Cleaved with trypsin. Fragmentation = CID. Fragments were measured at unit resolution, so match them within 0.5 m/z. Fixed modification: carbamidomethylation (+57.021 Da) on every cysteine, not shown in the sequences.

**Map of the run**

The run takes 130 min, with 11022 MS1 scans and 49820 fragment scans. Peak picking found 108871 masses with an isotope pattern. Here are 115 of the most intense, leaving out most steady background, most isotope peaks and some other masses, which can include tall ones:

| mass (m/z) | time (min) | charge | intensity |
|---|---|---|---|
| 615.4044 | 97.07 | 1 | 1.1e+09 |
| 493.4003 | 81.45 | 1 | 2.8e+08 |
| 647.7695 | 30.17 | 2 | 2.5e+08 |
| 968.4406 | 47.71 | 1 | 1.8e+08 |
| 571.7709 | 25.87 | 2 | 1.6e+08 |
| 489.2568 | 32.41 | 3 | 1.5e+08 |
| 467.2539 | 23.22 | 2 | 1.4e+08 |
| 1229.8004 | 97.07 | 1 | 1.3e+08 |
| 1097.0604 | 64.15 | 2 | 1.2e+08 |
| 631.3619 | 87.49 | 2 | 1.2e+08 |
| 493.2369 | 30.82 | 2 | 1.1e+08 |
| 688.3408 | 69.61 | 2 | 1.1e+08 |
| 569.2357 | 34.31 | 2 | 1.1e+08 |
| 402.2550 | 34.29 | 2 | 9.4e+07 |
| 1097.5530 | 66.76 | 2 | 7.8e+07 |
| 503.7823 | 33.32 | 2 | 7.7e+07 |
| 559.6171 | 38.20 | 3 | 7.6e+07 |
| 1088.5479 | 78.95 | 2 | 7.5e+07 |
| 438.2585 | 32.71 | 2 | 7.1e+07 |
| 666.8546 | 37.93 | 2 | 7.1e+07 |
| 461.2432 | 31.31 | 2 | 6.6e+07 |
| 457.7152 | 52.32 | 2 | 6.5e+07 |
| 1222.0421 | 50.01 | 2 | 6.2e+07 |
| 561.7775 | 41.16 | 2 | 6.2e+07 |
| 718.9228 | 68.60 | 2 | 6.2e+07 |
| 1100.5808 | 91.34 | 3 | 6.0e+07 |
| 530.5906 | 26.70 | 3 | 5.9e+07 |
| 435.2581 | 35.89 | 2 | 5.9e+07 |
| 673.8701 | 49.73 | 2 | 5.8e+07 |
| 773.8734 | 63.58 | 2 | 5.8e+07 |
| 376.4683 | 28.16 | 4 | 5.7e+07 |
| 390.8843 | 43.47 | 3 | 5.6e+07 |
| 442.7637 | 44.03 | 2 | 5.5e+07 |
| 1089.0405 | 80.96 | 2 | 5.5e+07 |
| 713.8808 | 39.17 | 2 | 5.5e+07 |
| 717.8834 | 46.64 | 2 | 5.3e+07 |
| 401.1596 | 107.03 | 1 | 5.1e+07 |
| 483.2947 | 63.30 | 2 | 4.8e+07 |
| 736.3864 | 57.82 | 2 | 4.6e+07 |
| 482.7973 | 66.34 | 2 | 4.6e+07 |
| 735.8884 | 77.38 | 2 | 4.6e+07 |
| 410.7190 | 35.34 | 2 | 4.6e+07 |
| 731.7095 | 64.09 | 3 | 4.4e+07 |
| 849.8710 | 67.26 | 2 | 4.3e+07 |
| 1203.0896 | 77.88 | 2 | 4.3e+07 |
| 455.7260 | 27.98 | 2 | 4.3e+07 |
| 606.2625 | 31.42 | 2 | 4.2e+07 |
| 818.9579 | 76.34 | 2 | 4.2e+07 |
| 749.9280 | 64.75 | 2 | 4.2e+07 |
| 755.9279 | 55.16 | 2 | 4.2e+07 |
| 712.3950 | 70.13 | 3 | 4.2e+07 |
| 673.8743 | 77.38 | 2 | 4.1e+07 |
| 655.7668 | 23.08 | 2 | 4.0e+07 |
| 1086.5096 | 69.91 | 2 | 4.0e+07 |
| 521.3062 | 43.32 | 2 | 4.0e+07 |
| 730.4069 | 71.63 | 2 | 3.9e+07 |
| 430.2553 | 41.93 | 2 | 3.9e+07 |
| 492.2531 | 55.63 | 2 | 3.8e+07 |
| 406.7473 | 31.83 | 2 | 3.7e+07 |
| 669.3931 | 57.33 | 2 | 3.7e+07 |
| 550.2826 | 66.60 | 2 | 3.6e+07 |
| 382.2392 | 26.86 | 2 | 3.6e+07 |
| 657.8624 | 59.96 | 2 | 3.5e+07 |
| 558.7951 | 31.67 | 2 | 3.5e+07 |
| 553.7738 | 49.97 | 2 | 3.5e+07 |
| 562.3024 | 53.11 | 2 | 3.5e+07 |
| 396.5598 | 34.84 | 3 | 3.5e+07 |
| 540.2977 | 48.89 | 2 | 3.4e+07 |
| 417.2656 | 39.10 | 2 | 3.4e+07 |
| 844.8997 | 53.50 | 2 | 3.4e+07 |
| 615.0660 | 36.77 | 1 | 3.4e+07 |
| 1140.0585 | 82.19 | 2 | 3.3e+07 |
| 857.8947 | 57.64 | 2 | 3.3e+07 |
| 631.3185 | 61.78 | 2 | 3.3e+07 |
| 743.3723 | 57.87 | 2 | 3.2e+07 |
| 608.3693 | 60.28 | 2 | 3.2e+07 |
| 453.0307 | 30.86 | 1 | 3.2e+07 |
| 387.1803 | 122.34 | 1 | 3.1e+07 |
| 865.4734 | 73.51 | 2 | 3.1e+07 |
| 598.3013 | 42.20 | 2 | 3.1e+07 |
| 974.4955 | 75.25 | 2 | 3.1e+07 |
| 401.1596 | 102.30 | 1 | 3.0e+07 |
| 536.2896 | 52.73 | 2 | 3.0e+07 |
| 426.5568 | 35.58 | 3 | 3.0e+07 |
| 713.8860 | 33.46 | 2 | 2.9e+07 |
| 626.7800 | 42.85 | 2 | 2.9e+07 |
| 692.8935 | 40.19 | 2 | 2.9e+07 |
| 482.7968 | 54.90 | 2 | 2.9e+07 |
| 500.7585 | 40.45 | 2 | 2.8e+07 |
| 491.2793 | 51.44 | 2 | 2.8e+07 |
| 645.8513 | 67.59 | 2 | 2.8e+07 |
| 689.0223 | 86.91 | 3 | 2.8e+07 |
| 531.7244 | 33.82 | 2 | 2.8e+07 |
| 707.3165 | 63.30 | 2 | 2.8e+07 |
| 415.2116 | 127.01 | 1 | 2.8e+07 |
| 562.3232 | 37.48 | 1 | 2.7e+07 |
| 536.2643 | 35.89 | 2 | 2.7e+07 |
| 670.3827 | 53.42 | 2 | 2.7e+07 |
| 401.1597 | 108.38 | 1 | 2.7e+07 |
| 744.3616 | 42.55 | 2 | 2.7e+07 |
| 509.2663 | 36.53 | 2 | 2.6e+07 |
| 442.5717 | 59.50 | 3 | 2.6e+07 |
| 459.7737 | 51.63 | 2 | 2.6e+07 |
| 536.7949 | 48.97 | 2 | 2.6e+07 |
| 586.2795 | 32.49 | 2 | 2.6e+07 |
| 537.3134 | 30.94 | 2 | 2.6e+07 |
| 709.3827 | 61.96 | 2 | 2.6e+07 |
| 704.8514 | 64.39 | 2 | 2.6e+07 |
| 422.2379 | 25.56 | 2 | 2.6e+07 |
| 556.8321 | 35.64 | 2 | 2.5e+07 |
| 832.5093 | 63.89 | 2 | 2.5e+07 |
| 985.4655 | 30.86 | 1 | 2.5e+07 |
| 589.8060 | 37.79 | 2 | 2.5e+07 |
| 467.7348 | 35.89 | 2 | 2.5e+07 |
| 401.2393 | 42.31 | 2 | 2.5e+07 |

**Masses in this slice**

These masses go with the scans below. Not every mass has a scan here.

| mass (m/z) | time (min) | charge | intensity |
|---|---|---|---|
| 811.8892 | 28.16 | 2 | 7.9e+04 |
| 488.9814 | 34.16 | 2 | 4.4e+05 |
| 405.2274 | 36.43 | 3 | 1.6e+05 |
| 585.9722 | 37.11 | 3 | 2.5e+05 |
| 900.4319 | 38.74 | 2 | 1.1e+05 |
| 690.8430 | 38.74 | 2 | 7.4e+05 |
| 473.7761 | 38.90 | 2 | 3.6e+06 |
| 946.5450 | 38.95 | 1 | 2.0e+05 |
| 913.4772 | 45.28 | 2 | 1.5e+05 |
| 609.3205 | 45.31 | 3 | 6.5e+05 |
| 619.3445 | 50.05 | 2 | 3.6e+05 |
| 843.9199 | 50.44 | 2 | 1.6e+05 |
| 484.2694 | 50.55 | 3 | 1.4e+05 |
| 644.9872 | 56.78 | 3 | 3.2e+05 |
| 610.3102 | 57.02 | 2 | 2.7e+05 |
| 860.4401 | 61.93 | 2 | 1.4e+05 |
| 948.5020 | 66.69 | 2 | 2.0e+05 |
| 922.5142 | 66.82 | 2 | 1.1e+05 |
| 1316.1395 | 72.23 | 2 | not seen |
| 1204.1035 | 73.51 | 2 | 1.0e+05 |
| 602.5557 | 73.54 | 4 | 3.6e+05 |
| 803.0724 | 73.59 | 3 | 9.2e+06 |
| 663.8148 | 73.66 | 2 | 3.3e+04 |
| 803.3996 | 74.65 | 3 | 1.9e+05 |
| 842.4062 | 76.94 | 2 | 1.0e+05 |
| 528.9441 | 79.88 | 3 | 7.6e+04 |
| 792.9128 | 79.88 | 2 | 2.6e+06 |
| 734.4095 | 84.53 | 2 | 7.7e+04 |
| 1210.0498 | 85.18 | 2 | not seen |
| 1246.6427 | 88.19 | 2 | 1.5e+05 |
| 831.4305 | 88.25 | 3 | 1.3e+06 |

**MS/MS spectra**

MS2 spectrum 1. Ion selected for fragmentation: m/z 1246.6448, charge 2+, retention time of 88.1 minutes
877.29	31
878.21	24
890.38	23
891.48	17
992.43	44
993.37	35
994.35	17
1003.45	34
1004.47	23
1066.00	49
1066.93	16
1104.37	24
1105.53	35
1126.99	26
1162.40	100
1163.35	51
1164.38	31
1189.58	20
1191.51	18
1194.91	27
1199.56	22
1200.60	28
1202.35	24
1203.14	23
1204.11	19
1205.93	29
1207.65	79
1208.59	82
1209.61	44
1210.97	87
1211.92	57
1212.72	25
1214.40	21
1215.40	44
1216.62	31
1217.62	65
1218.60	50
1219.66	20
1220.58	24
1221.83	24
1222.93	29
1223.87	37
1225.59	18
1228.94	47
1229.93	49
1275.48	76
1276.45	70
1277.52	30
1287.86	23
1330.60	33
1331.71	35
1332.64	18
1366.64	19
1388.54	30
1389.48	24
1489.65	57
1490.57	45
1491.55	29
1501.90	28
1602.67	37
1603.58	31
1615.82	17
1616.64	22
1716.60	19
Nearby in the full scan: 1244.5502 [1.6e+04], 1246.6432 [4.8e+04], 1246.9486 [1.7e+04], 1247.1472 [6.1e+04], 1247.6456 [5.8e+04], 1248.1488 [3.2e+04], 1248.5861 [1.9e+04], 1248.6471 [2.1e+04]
Possible identities:
1) YKELQDIITILGLDELSEEDR (90%)
Peak labels:
877.29 → y7
992.43 → y8 +D
1105.53 → y9 +L
1162.40 → y10 +G
1275.48 → y11 +L
1388.54 → y12 +I
1489.65 → y13 +T
1602.67 → y14 +I
890.38 → b7
1003.45 → b8 +I
1104.37 → b9 +T
1217.62 → b10 +I
1330.60 → b11 +L
1615.82 → b14 +GLD
1199.56 → b10-H2O
1200.60 → b10-NH3
1189.58 → a10
891.48 → b7 M+1
993.37 → y8 M+1
1004.47 → b8 M+1
1163.35 → y10 M+1
1218.60 → b10 M+1
1276.45 → y11 M+1
1331.71 → b11 M+1
1389.48 → y12 M+1
1490.57 → y13 M+1
1603.58 → y14 M+1

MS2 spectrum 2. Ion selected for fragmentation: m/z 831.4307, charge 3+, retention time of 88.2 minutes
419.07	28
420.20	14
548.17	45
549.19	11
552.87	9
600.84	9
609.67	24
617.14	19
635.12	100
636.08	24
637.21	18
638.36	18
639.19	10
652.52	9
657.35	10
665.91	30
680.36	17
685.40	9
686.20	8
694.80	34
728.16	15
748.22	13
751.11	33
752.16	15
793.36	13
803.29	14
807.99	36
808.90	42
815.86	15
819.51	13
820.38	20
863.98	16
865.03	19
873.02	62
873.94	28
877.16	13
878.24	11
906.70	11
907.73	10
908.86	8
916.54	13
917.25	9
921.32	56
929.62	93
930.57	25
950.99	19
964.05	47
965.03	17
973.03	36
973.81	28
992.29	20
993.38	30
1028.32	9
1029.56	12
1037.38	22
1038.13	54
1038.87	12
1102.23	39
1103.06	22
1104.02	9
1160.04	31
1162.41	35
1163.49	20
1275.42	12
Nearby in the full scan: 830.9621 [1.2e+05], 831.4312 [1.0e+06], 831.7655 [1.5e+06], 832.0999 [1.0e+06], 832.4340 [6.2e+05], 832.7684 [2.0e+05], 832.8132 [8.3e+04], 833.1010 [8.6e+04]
The same neutral mass as scan 1, at another charge and at about the same time. Shared peaks include scan 1's y7, y8, y10 and y11.
Possible identities:
1) YKELQDIITILGLDELSEEDR (99%)
Peak labels:
419.07 → y3 +EDR
548.17 → y4 +E
635.12 → y5 +S
748.22 → y6 +L
877.16 → y7 +E
992.29 → y8 +D
1162.41 → y10 +GL
1275.42 → y11 +L
638.36 → y11++
552.87 → b9++
665.91 → b11++ +IL
751.11 → b13++ +GL
808.90 → b14++ +D
873.02 → b15++ +E
929.62 → b16++ +L
973.03 → b17++ +S
1037.38 → b18++ +E
1102.23 → b19++ +E
1160.04 → b20++ +D
617.14 → y5-H2O
863.98 → b15-H2O++
964.05 → b17-H2O++
694.80 → y12++ or b12++
549.19 → y4 M+1
636.08 → y5 M+1
1163.49 → y10 M+1

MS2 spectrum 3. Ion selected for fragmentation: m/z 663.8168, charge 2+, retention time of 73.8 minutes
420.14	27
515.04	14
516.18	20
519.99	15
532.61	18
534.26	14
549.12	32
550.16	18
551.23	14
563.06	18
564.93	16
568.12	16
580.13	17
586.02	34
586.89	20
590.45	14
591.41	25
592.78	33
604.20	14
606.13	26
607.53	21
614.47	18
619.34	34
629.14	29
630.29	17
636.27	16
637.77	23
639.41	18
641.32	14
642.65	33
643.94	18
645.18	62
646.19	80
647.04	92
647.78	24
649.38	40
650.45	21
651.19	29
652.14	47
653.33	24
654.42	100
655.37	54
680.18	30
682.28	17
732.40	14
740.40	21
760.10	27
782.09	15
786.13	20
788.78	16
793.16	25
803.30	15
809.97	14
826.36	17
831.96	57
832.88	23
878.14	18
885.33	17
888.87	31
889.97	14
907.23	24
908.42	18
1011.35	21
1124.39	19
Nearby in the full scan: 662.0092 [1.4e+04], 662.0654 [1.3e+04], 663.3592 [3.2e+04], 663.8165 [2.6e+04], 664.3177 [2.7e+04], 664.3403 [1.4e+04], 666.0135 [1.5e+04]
Possible identities:
1) MALSMLMESWK (99%)
Peak labels:
420.14 → y3 +SWK
549.12 → y4 +E
680.18 → y5 +M
793.16 → y6 +L
1011.35 → y8 +SM
1124.39 → y9 +L
534.26 → b5
647.04 → b6 +L
516.18 → b5-H2O
629.14 → b6-H2O
907.23 → b8 or y7-NH3
654.42 → p-H2O++

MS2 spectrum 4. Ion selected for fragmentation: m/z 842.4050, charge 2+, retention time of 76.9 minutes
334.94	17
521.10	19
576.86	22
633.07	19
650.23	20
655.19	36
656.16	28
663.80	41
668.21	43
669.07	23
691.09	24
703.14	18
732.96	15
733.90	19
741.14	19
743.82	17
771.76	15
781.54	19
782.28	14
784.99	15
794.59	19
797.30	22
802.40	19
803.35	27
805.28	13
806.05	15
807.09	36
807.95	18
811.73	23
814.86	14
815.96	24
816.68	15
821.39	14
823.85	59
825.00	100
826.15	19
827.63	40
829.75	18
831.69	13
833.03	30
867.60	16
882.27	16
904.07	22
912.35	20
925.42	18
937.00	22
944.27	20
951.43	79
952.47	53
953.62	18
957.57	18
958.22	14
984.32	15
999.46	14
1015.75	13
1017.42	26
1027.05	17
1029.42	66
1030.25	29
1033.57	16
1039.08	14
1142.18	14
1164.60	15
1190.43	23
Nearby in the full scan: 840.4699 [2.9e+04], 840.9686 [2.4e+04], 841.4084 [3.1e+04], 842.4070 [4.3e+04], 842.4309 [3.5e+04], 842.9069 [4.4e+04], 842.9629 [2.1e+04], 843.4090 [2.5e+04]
Possible identities:
1) LEDPTVFTLFADCR (99%)
Peak labels:
334.94 → y2 +CR
521.10 → y4 +AD
668.21 → y5 +F
882.27 → y7 +TL
1029.42 → y8 +F
663.80 → y11++ +PTV
655.19 → b6
802.40 → b7 +F
650.23 → y5-H2O
833.03 → p-H2O++
669.07 → y5 M+1
1030.25 → y8 M+1

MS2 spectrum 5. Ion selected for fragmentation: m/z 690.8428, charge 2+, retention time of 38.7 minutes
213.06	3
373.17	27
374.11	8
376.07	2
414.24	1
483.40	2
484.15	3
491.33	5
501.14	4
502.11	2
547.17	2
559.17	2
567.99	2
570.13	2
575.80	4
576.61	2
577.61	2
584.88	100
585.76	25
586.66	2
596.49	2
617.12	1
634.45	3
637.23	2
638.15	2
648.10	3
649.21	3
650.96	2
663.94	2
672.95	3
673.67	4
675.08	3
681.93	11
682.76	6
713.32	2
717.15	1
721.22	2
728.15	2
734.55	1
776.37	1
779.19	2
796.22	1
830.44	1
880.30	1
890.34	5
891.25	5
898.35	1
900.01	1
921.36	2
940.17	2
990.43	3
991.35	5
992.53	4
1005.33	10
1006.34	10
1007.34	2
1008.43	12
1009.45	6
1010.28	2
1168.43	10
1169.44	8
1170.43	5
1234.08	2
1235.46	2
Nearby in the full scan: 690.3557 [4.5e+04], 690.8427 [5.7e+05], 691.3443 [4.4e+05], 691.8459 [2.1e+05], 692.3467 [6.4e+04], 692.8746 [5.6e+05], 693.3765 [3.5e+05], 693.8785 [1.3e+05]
Possible identities:
1) LVYN(+0.98)NQFQPEK (90%)
2) LVYNN(+0.98)QFQPEK (10%)
Localization is not certain.
Peak labels (top candidate):
373.17 → y3 +PEK
501.14 → y4 +Q
648.10 → y5 +F
890.34 → y7 +NQ
1005.33 → y8 +N(+0.98)
1168.43 → y9 +Y
584.88 → y9++
634.45 → y10++ +V
213.06 → b2 +LV
376.07 → b3 +Y
491.33 → b4 +N(+0.98)
880.30 → b7 +NQF
1008.43 → b8 +Q
484.15 → y4-NH3
575.80 → y9-H2O++
990.43 → b8-H2O
991.35 → b8-NH3
681.93 → p-H2O++
374.11 → y3 M+1
502.11 → y4 M+1
992.53 → b8-NH3 M+1
1009.45 → b8 M+1
1169.44 → y9 M+1

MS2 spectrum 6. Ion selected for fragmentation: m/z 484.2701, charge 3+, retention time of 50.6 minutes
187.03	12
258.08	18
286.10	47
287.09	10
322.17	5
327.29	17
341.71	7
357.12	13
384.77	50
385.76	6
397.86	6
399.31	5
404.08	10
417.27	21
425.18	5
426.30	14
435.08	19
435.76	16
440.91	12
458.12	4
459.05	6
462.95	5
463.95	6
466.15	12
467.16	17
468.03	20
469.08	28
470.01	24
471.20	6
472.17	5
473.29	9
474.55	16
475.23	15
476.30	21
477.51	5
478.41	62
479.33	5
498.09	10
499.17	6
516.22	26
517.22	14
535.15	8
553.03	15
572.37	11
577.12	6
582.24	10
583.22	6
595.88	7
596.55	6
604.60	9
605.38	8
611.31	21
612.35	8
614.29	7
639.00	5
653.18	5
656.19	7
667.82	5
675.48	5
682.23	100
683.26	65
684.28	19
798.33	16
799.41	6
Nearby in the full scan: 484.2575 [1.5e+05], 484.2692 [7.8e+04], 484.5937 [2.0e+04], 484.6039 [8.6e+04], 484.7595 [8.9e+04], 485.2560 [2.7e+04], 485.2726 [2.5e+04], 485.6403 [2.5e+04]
Possible identities:
1) RFLVHDTLFFR (99%)
Peak labels:
322.17 → y2 +FR
469.08 → y3 +F
582.24 → y4 +L
798.33 → y6 +DT
468.03 → y7++ +H
417.27 → b3 +RFL
516.22 → b4 +V
327.29 → b5++ +H
384.77 → b6++ +D
435.08 → b7++ +T
286.10 → b2-H2O
478.41 → p-H2O+++
799.41 → y6 M+1

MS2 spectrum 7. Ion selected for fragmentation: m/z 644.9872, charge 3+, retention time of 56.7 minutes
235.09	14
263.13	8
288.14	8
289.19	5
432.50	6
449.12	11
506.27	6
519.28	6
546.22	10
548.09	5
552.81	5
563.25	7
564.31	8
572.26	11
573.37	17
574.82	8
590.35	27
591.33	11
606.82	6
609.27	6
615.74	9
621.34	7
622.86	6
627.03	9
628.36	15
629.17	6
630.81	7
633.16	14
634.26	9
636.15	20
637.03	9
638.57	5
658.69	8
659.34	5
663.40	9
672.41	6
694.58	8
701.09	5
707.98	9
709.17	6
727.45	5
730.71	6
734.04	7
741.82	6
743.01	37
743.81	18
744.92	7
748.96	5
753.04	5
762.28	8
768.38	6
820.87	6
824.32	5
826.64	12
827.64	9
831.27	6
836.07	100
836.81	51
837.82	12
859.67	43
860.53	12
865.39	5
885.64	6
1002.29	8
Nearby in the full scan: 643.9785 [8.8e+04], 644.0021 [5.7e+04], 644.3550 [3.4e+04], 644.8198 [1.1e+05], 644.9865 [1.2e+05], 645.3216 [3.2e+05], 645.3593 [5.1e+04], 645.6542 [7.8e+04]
Possible identities:
1) YVGEPMSHLESIASSAVR (99%)
Peak labels:
519.28 → y5
590.35 → y6 +A
743.01 → y14++
836.07 → y16++ +GE
885.64 → y17++ +V
263.13 → b2 +YV
449.12 → b4 +GE
546.22 → b5 +P
615.74 → b11++
672.41 → b12++ +I
707.98 → b13++ +A
573.37 → y6-NH3
659.34 → b6-H2O
663.40 → b12-H2O++
235.09 → a2
572.26 → b10++ or y6-H2O
591.33 → y6 M+1

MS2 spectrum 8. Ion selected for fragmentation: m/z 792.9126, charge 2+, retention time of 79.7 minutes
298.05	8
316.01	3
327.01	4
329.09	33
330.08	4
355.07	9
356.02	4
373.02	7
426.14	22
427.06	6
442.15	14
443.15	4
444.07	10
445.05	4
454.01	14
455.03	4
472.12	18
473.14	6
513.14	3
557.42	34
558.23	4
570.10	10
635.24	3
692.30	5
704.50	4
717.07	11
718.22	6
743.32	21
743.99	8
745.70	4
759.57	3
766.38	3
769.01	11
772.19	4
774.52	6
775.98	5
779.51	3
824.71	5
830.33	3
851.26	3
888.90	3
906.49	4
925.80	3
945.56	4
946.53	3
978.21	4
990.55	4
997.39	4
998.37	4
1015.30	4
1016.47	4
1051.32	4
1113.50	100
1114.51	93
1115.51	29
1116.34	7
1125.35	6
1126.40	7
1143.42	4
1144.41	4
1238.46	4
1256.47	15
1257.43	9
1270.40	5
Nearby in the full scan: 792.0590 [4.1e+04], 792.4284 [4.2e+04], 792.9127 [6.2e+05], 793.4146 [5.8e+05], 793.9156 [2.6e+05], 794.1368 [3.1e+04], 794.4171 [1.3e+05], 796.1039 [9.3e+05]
Possible identities:
1) EWGVPADLFGALPGR (99%)
Peak labels:
329.09 → y3 +PGR
442.15 → y4 +L
513.14 → y5 +A
570.10 → y6 +G
830.33 → y8 +LF
1016.47 → y10 +AD
1113.50 → y11 +P
557.42 → y11++
635.24 → y13++ +GV
316.01 → b2 +EW
373.02 → b3 +G
472.12 → b4 +V
1015.30 → b9
1143.42 → b11 +GA
1256.47 → b12 +L
298.05 → b2-H2O
355.07 → b3-H2O
454.01 → b4-H2O
997.39 → b9-H2O
1125.35 → b11-H2O
1238.46 → b12-H2O
444.07 → a4
443.15 → y4 M+1
1257.43 → b12 M+1

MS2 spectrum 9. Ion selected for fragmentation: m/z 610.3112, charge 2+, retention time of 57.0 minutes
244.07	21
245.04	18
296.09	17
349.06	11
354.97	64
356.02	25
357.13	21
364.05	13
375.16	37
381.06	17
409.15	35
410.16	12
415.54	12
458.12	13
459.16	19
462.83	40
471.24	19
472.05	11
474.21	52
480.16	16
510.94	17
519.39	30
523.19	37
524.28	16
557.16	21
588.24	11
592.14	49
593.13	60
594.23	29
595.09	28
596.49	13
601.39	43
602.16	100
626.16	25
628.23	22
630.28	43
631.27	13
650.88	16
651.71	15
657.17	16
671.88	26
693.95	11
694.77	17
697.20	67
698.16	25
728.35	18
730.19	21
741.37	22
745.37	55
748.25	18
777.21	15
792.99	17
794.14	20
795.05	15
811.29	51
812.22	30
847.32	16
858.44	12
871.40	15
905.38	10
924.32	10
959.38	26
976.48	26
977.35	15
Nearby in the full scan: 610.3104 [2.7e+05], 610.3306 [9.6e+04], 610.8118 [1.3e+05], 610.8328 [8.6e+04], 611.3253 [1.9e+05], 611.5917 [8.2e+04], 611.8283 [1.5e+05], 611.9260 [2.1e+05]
Possible identities:
1) (-17.03)-QAILNANYMAK (65%)
Peak labels:
349.06 → y3 +MAK
626.16 → y5 +NY
697.20 → y6 +A
811.29 → y7 +N
924.32 → y8 +L
462.83 → y8++
519.39 → y9++ +I
296.09 → b3 +(-17.03)-QAI
409.15 → b4 +L
523.19 → b5 +N
871.40 → b8 +ANY
601.39 → p-H2O++
602.16 → p-NH3++
410.16 → b4 M+1
524.28 → b5 M+1
698.16 → y6 M+1
812.22 → y7 M+1

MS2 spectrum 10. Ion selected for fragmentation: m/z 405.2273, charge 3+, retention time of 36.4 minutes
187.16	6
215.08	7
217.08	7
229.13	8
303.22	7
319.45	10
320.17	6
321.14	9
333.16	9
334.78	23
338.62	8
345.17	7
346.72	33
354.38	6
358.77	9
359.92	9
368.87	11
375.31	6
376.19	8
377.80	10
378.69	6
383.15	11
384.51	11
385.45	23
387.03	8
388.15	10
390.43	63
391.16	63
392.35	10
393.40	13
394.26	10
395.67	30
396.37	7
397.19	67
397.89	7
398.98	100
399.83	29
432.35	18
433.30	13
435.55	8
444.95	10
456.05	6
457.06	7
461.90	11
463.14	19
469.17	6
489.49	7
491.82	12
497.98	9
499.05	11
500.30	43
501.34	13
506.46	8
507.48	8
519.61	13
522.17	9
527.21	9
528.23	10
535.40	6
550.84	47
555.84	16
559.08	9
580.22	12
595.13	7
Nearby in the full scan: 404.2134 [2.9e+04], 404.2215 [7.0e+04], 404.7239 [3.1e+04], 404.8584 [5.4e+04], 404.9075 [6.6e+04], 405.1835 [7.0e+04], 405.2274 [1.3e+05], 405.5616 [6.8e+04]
Possible identities:
1) LTGHIPYSLGR (99%)
Peak labels:
345.17 → y3 +LGR
432.35 → y4 +S
346.72 → y6++ +PY
500.30 → y9++ +GHI
550.84 → y10++ +T
522.17 → b5
435.55 → b8++ +PYS
187.16 → a2

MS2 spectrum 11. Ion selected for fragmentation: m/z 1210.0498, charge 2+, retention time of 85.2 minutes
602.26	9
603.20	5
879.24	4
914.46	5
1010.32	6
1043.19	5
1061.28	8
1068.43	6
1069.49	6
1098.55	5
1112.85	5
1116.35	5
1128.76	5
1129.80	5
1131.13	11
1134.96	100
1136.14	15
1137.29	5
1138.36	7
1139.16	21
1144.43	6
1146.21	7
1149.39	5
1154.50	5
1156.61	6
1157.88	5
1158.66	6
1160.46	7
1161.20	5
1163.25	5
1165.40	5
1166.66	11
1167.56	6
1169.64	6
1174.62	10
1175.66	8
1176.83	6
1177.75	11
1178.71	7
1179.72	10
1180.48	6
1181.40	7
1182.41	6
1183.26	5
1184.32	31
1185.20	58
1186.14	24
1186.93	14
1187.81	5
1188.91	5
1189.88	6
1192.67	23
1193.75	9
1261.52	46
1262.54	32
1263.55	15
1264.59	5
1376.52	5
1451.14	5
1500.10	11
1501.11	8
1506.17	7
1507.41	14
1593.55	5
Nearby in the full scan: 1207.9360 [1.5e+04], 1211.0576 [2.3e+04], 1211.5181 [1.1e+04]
Possible identities:
1) GFGFVTM(+15.99)ASETEMNDAIAALDGR (85%)
Peak labels:
602.26 → y6
914.46 → b9
1144.43 → b11 +ET

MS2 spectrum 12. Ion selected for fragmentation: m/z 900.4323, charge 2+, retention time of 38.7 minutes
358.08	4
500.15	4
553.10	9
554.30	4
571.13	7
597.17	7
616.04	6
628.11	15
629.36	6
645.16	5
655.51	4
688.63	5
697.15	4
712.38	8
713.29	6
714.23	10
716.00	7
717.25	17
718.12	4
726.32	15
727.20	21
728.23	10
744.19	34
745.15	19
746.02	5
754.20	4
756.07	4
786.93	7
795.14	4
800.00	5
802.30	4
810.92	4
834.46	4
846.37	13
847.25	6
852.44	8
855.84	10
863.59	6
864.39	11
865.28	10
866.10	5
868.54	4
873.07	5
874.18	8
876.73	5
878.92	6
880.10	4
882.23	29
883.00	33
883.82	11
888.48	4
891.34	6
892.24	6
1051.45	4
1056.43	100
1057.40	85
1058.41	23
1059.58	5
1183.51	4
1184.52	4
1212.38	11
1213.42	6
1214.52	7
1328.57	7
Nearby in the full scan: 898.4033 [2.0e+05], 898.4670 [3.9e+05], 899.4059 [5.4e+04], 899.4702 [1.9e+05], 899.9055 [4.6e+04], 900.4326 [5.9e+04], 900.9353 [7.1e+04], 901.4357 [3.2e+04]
Possible identities:
1) QMGEAAGVPIEPESQTR (90%)
Peak labels:
717.25 → y6
846.37 → y7 +E
1056.43 → y9 +PI
1212.38 → y11 +GV
645.16 → b7
744.19 → b8 +V
500.15 → b5-NH3
571.13 → b6-NH3
628.11 → b7-NH3
726.32 → b8-H2O
727.20 → b8-NH3
718.12 → y6 M+1
728.23 → b8-NH3 M+1
745.15 → b8 M+1
847.25 → y7 M+1
1057.40 → y9 M+1
1213.42 → y11 M+1

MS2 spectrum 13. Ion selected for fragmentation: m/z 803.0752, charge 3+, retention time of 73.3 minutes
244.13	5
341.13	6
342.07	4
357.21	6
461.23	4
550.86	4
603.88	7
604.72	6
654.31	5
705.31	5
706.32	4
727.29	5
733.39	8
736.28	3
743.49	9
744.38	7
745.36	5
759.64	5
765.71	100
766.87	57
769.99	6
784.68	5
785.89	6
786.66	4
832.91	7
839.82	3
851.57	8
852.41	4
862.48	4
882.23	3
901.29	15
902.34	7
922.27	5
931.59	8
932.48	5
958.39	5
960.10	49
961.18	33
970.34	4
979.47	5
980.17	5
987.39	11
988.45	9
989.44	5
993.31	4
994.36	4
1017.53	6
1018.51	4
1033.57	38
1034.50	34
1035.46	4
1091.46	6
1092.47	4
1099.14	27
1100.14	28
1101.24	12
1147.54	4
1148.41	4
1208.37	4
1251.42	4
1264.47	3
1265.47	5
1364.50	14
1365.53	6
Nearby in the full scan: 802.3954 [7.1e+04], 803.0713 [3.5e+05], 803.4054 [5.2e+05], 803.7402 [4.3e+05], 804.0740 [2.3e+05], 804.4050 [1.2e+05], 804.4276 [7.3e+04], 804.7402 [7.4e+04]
Possible identities:
1) LPMFGCTDASQVLNELQEVKK (99%)
Peak labels:
987.39 → y8
743.49 → y13++
851.57 → y15++ +TD
931.59 → y16++ +C
960.10 → y17++ +G
1033.57 → y18++ +F
1099.14 → y19++ +M
1147.54 → y20++ +P
765.71 → y20+++
922.27 → b8
993.31 → b9 +A
1208.37 → b11 +SQ
654.31 → b12++ +V
1017.53 → b18++
357.21 → y3-NH3
988.45 → y8 M+1

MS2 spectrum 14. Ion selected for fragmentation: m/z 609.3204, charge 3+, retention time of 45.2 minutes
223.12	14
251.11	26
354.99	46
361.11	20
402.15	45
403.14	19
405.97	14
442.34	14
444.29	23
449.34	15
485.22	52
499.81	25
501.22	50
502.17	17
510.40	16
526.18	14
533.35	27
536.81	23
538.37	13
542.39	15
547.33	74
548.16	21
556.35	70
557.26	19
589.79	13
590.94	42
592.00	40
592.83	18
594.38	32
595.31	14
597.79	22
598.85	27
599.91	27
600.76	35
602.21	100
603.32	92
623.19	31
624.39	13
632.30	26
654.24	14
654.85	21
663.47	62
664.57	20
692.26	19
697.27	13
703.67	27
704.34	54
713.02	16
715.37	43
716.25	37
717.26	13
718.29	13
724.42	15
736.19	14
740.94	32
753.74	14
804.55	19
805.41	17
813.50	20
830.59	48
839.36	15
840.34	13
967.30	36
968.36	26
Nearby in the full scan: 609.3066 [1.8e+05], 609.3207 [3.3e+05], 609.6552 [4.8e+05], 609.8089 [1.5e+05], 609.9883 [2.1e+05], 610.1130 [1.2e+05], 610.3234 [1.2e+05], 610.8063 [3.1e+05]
Possible identities:
1) SLCAEHNVSLLTVPSAK (95%)
Peak labels:
402.15 → y4
501.22 → y5 +V
251.11 → y5++
602.21 → y6 +T
715.37 → y7 +L
813.50 → y15++
361.11 → b3 +SLC
499.81 → b9++
556.35 → b10++ +L
663.47 → b12++ +LT
713.02 → b13++ +V
502.17 → y5 M+1

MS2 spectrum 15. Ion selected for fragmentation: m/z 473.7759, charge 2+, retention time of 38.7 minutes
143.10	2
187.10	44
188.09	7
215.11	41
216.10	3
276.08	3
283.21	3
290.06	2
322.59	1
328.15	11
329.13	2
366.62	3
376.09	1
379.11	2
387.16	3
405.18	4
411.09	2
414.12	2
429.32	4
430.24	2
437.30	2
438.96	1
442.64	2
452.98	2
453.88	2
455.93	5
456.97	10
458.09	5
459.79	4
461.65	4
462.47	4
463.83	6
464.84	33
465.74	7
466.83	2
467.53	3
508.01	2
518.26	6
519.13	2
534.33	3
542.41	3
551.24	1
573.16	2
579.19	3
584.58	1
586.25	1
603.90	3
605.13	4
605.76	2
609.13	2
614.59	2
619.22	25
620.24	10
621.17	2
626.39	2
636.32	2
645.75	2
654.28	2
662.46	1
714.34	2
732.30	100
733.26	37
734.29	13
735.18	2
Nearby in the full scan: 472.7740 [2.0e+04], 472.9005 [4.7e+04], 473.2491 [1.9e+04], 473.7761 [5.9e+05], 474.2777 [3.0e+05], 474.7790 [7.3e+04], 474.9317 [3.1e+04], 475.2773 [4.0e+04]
Possible identities:
1) TLLTLEEK (98%)
Peak labels:
276.08 → y2 +EK
405.18 → y3 +E
518.26 → y4 +L
619.22 → y5 +T
732.30 → y6 +L
215.11 → b2 +TL
328.15 → b3 +L
429.32 → b4 +T
542.41 → b5 +L
387.16 → y3-H2O
714.34 → y6-H2O
187.10 → a2
464.84 → p-H2O++
519.13 → y4 M+1
620.24 → y5 M+1
733.26 → y6 M+1

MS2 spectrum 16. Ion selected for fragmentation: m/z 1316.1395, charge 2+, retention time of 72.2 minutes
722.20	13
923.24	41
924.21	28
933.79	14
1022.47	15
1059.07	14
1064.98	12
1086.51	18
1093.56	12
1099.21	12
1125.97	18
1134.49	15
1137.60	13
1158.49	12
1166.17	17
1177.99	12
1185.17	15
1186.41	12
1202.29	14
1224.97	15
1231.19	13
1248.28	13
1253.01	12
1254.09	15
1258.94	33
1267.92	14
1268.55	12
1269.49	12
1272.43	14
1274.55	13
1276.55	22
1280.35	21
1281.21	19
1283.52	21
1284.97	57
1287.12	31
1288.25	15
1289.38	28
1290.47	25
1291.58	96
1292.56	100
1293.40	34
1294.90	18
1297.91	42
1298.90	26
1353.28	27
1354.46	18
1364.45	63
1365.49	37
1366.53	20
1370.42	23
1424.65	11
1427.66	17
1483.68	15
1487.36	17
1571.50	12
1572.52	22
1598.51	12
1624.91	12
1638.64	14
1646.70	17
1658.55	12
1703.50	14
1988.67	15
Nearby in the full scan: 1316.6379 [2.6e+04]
Possible identities:
1) IASLVASPFSSSLANYVGGSGSGSGSDR via the M+1 peak (65%)
Peak labels:
722.20 → y8
923.24 → y11 +GGS
1022.47 → y12 +V
1370.42 → y15 +ANY
1483.68 → y16 +L
1988.67 → y21
1258.94 → y27++
1427.66 → b15-H2O
924.21 → y11 M+1

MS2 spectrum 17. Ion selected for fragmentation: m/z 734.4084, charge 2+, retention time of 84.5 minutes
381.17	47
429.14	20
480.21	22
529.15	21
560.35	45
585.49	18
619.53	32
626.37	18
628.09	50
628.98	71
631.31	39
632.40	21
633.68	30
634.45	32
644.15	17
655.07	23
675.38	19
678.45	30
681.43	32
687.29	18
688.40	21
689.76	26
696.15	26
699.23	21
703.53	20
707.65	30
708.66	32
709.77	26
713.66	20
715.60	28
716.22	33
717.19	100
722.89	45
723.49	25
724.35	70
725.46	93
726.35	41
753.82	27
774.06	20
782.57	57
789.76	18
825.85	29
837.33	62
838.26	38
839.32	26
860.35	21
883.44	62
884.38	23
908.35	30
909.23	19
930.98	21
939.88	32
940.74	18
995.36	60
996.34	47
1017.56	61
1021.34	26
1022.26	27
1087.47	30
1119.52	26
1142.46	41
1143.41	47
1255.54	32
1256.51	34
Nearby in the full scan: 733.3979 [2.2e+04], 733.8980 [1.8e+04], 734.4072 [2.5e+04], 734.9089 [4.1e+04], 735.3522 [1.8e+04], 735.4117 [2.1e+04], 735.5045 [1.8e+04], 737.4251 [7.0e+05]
Possible identities:
1) LVIFSAIDEVFSK (99%)
Peak labels:
381.17 → y3 +FSK
480.21 → y4 +V
724.35 → y6 +DE
837.33 → y7 +I
908.35 → y8 +A
995.36 → y9 +S
1142.46 → y10 +F
1255.54 → y11 +I
560.35 → b5
631.31 → b6 +A
1087.47 → b10
725.46 → p-H2O++
632.40 → b6 M+1
838.26 → y7 M+1
909.23 → y8 M+1
996.34 → y9 M+1

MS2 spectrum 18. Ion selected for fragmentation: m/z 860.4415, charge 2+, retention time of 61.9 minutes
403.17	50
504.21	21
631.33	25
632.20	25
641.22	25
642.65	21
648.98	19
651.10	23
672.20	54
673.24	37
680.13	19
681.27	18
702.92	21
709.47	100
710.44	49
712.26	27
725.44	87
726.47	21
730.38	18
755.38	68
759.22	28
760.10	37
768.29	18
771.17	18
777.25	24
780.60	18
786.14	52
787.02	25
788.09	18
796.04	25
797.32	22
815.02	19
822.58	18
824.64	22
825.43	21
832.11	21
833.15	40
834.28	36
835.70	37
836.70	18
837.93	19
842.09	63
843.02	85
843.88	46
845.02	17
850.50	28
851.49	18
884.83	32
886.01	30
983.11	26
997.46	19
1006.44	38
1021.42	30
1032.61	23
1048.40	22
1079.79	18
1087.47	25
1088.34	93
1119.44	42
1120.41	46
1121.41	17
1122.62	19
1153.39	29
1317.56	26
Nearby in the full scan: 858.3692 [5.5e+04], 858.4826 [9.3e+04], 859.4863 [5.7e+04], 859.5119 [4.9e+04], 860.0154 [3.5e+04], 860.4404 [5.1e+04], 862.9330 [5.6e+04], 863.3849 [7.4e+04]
Possible identities:
1) TTLN(+0.98)GISFVNPATPMR (70%)
Peak labels:
403.17 → y3 +PMR
504.21 → y4 +T
672.20 → y6 +PA
786.14 → y7 +N
1032.61 → y9 +FV
1119.44 → y10 +S
702.92 → y13++ +N(+0.98)GI
1048.40 → b10
1317.56 → b13 +PAT
768.29 → y7-H2O
787.02 → y7 M+1

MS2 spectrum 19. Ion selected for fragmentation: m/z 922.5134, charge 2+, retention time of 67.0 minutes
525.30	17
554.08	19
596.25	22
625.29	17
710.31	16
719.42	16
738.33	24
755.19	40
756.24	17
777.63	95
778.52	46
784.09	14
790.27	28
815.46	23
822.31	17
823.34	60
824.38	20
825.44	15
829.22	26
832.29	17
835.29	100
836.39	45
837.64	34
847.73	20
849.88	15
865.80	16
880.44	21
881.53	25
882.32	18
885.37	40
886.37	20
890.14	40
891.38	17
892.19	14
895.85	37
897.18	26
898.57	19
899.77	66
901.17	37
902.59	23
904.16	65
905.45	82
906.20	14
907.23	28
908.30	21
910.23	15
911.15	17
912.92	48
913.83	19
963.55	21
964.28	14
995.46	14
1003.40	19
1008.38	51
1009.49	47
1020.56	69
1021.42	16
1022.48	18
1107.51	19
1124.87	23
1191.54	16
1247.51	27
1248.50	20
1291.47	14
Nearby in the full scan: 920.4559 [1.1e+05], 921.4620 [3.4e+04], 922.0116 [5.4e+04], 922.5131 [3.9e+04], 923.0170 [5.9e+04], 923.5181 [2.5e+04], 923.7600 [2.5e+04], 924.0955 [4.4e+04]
Possible identities:
1) VAILGAAGGIGQPLSMLM(+15.99)K via the M+1 peak (80%)
Peak labels:
738.33 → y6
835.29 → y7 +P
963.55 → y8 +Q
1020.56 → y9 +G
1247.51 → y12 +GGI
525.30 → b6
596.25 → b7 +A
710.31 → b9 +GG
823.34 → b10 +I
880.44 → b11 +G
1008.38 → b12 +Q
1003.40 → y9-NH3
625.29 → y5 or a8
912.92 → p-H2O++
824.38 → b10 M+1
836.39 → y7 M+1
1021.42 → y9 M+1
1248.50 → y12 M+1

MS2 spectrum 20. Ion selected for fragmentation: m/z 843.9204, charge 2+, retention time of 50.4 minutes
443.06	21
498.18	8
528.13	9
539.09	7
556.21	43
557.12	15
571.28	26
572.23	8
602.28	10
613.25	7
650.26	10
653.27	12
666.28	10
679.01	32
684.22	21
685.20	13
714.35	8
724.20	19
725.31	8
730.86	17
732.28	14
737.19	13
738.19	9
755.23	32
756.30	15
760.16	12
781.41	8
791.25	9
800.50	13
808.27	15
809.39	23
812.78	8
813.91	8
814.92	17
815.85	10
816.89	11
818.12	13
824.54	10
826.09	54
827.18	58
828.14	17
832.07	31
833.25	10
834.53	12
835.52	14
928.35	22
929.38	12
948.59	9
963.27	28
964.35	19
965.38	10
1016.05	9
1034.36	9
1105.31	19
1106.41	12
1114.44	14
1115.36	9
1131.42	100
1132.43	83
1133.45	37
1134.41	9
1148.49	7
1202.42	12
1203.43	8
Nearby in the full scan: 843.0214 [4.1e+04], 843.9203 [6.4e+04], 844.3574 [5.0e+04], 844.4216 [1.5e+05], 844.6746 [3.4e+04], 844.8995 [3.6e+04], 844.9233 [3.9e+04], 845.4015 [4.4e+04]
Possible identities:
1) IIEEAPAPNVTDDFR (99%)
Peak labels:
963.27 → y8
1131.42 → y10 +PA
1202.42 → y11 +A
666.28 → y12++ +E
730.86 → y13++ +E
556.21 → b5
724.20 → b7 +PA
539.09 → b5-NH3
528.13 → a5
653.27 → b6 or y5
1034.36 → y9 or b10
557.12 → b5 M+1
725.31 → b7 M+1
964.35 → y8 M+1
1132.43 → y10 M+1
1203.43 → y11 M+1

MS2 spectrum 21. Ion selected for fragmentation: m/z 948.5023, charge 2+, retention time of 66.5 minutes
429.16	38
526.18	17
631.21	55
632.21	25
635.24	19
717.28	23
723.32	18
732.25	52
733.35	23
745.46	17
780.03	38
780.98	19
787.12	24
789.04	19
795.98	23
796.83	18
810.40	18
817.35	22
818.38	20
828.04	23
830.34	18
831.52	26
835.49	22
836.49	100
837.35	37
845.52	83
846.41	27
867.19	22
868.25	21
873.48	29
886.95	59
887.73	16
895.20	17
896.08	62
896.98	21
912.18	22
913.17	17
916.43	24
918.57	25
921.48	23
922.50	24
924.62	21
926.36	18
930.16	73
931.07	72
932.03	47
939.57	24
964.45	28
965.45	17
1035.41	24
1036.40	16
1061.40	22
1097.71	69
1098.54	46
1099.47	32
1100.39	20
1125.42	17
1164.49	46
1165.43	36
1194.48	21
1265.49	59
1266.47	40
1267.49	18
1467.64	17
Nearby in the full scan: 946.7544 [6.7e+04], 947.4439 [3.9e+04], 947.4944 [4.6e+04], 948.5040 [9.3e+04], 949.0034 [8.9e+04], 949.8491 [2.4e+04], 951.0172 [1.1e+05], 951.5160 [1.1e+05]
Possible identities:
1) VHTALLSIEAETPDLVTS (99%)
Peak labels:
631.21 → y6
732.25 → y7 +T
1061.40 → y10 +EAE
635.24 → b6
835.49 → b8 +SI
964.45 → b9 +E
1035.41 → b10 +A
1164.49 → b11 +E
1265.49 → b12 +T
795.98 → b15++ +PDL
845.52 → b16++ +V
896.08 → b17++ +T
817.35 → b8-H2O
939.57 → p-H2O++
632.21 → y6 M+1
733.35 → y7 M+1
965.45 → b9 M+1
1036.40 → b10 M+1
1165.43 → b11 M+1
1266.47 → b12 M+1

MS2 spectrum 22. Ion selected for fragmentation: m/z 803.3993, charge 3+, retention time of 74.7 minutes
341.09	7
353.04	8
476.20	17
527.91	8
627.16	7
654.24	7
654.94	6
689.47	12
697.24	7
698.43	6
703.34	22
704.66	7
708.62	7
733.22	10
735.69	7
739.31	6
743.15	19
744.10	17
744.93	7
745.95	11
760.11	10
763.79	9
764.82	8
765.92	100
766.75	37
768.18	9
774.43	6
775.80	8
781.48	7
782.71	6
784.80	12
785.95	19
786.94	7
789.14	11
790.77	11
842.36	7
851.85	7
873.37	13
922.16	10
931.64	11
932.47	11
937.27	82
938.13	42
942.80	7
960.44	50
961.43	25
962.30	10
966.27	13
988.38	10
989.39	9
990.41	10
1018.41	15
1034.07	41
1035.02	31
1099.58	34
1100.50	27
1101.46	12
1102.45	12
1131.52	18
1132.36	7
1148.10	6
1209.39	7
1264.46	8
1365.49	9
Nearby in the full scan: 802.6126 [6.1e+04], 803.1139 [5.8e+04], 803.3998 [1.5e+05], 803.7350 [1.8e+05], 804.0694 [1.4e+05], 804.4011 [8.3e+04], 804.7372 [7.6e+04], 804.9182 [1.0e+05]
Compared with scan 13, this peptide measures about 0.97 Da heavier. Shared peaks include scan 13's b8, b12++, y15++, y17++, y18++, y19++ and y20+++.
Possible identities:
1) LPMFGCTDASQVLN(+0.98)ELQEVKK (65%)
2) LPMFGCTDASQ(+0.98)VLNELQEVKK (20%)
3) LPMFGCTDASQVLNELQ(+0.98)EVKK (5%)
Localization is not certain.
Peak labels (top candidate):
873.37 → y7
988.38 → y8 +N(+0.98)
708.62 → y12++
851.85 → y15++ +TDA
960.44 → y17++ +GC
1034.07 → y18++ +F
1099.58 → y19++ +M
1148.10 → y20++ +P
765.92 → y20+++
922.16 → b8
654.24 → b12++
768.18 → b14++ +LN(+0.98)
1018.41 → b18++
1131.52 → b20++ +VK
789.14 → b7-H2O

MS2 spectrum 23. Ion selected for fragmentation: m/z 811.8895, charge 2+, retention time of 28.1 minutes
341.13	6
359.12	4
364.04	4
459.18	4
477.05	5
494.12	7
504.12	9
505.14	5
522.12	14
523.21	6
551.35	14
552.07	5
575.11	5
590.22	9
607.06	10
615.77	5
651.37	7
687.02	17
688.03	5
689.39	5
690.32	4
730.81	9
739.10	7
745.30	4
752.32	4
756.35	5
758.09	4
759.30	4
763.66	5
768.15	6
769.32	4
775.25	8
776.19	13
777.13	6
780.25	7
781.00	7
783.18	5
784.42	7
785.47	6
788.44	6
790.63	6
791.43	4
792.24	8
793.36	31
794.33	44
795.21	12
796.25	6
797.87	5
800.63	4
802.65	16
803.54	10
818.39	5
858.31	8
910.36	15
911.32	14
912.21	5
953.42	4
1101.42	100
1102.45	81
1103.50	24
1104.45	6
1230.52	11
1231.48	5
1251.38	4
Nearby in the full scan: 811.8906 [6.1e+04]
Possible identities:
1) YSAAEPGEEVSMKPK (99%)
Peak labels:
590.22 → y5
689.39 → y6 +V
818.39 → y7 +E
1101.42 → y10 +PGE
551.35 → y10++
1230.52 → y11 +E
615.77 → y11++
651.37 → y12++ +A
687.02 → y13++ +A
730.81 → y14++ +S
522.12 → b5
1251.38 → b12
504.12 → b5-H2O
494.12 → a5
802.65 → p-H2O++
523.21 → b5 M+1
1102.45 → y10 M+1
1231.48 → y11 M+1

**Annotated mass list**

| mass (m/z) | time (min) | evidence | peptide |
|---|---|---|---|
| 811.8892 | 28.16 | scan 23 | YSAAEPGEEVSMKPK |
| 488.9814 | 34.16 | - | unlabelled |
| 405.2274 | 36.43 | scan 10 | LTGHIPYSLGR |
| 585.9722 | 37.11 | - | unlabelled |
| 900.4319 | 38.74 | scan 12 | QMGEAAGVPIEPESQTR |
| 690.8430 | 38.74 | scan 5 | LVYN(+0.98)NQFQPEK (site uncertain) |
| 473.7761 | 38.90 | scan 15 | TLLTLEEK |
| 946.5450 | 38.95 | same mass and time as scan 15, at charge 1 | TLLTLEEK |
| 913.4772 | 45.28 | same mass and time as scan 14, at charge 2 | SLCAEHNVSLLTVPSAK |
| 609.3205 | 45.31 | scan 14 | SLCAEHNVSLLTVPSAK |
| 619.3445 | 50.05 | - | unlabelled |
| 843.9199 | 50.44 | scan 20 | IIEEAPAPNVTDDFR |
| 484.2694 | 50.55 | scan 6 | RFLVHDTLFFR |
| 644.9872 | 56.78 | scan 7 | YVGEPMSHLESIASSAVR |
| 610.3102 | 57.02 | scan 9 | (-17.03)-QAILNANYMAK (uncertain) |
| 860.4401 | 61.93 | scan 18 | TTLN(+0.98)GISFVNPATPMR (uncertain) |
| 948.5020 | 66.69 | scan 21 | VHTALLSIEAETPDLVTS |
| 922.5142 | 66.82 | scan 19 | VAILGAAGGIGQPLSMLM(+15.99)K via the M+1 peak (uncertain) |
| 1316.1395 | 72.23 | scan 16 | IASLVASPFSSSLANYVGGSGSGSGSDR via the M+1 peak (uncertain) |
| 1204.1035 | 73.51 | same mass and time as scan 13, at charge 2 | LPMFGCTDASQVLNELQEVKK |
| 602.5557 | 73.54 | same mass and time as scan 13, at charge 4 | LPMFGCTDASQVLNELQEVKK |
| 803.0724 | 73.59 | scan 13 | LPMFGCTDASQVLNELQEVKK |
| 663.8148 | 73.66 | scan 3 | MALSMLMESWK |
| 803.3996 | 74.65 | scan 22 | LPMFGCTDASQVLN(+0.98)ELQEVKK (site uncertain) |
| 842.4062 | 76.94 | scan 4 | LEDPTVFTLFADCR |
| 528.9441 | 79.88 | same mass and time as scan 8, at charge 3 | EWGVPADLFGALPGR |
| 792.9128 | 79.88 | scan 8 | EWGVPADLFGALPGR |
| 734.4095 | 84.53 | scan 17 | LVIFSAIDEVFSK |
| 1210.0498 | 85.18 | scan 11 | GFGFVTM(+15.99)ASETEMNDAIAALDGR |
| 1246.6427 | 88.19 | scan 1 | YKELQDIITILGLDELSEEDR |
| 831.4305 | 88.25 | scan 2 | YKELQDIITILGLDELSEEDR |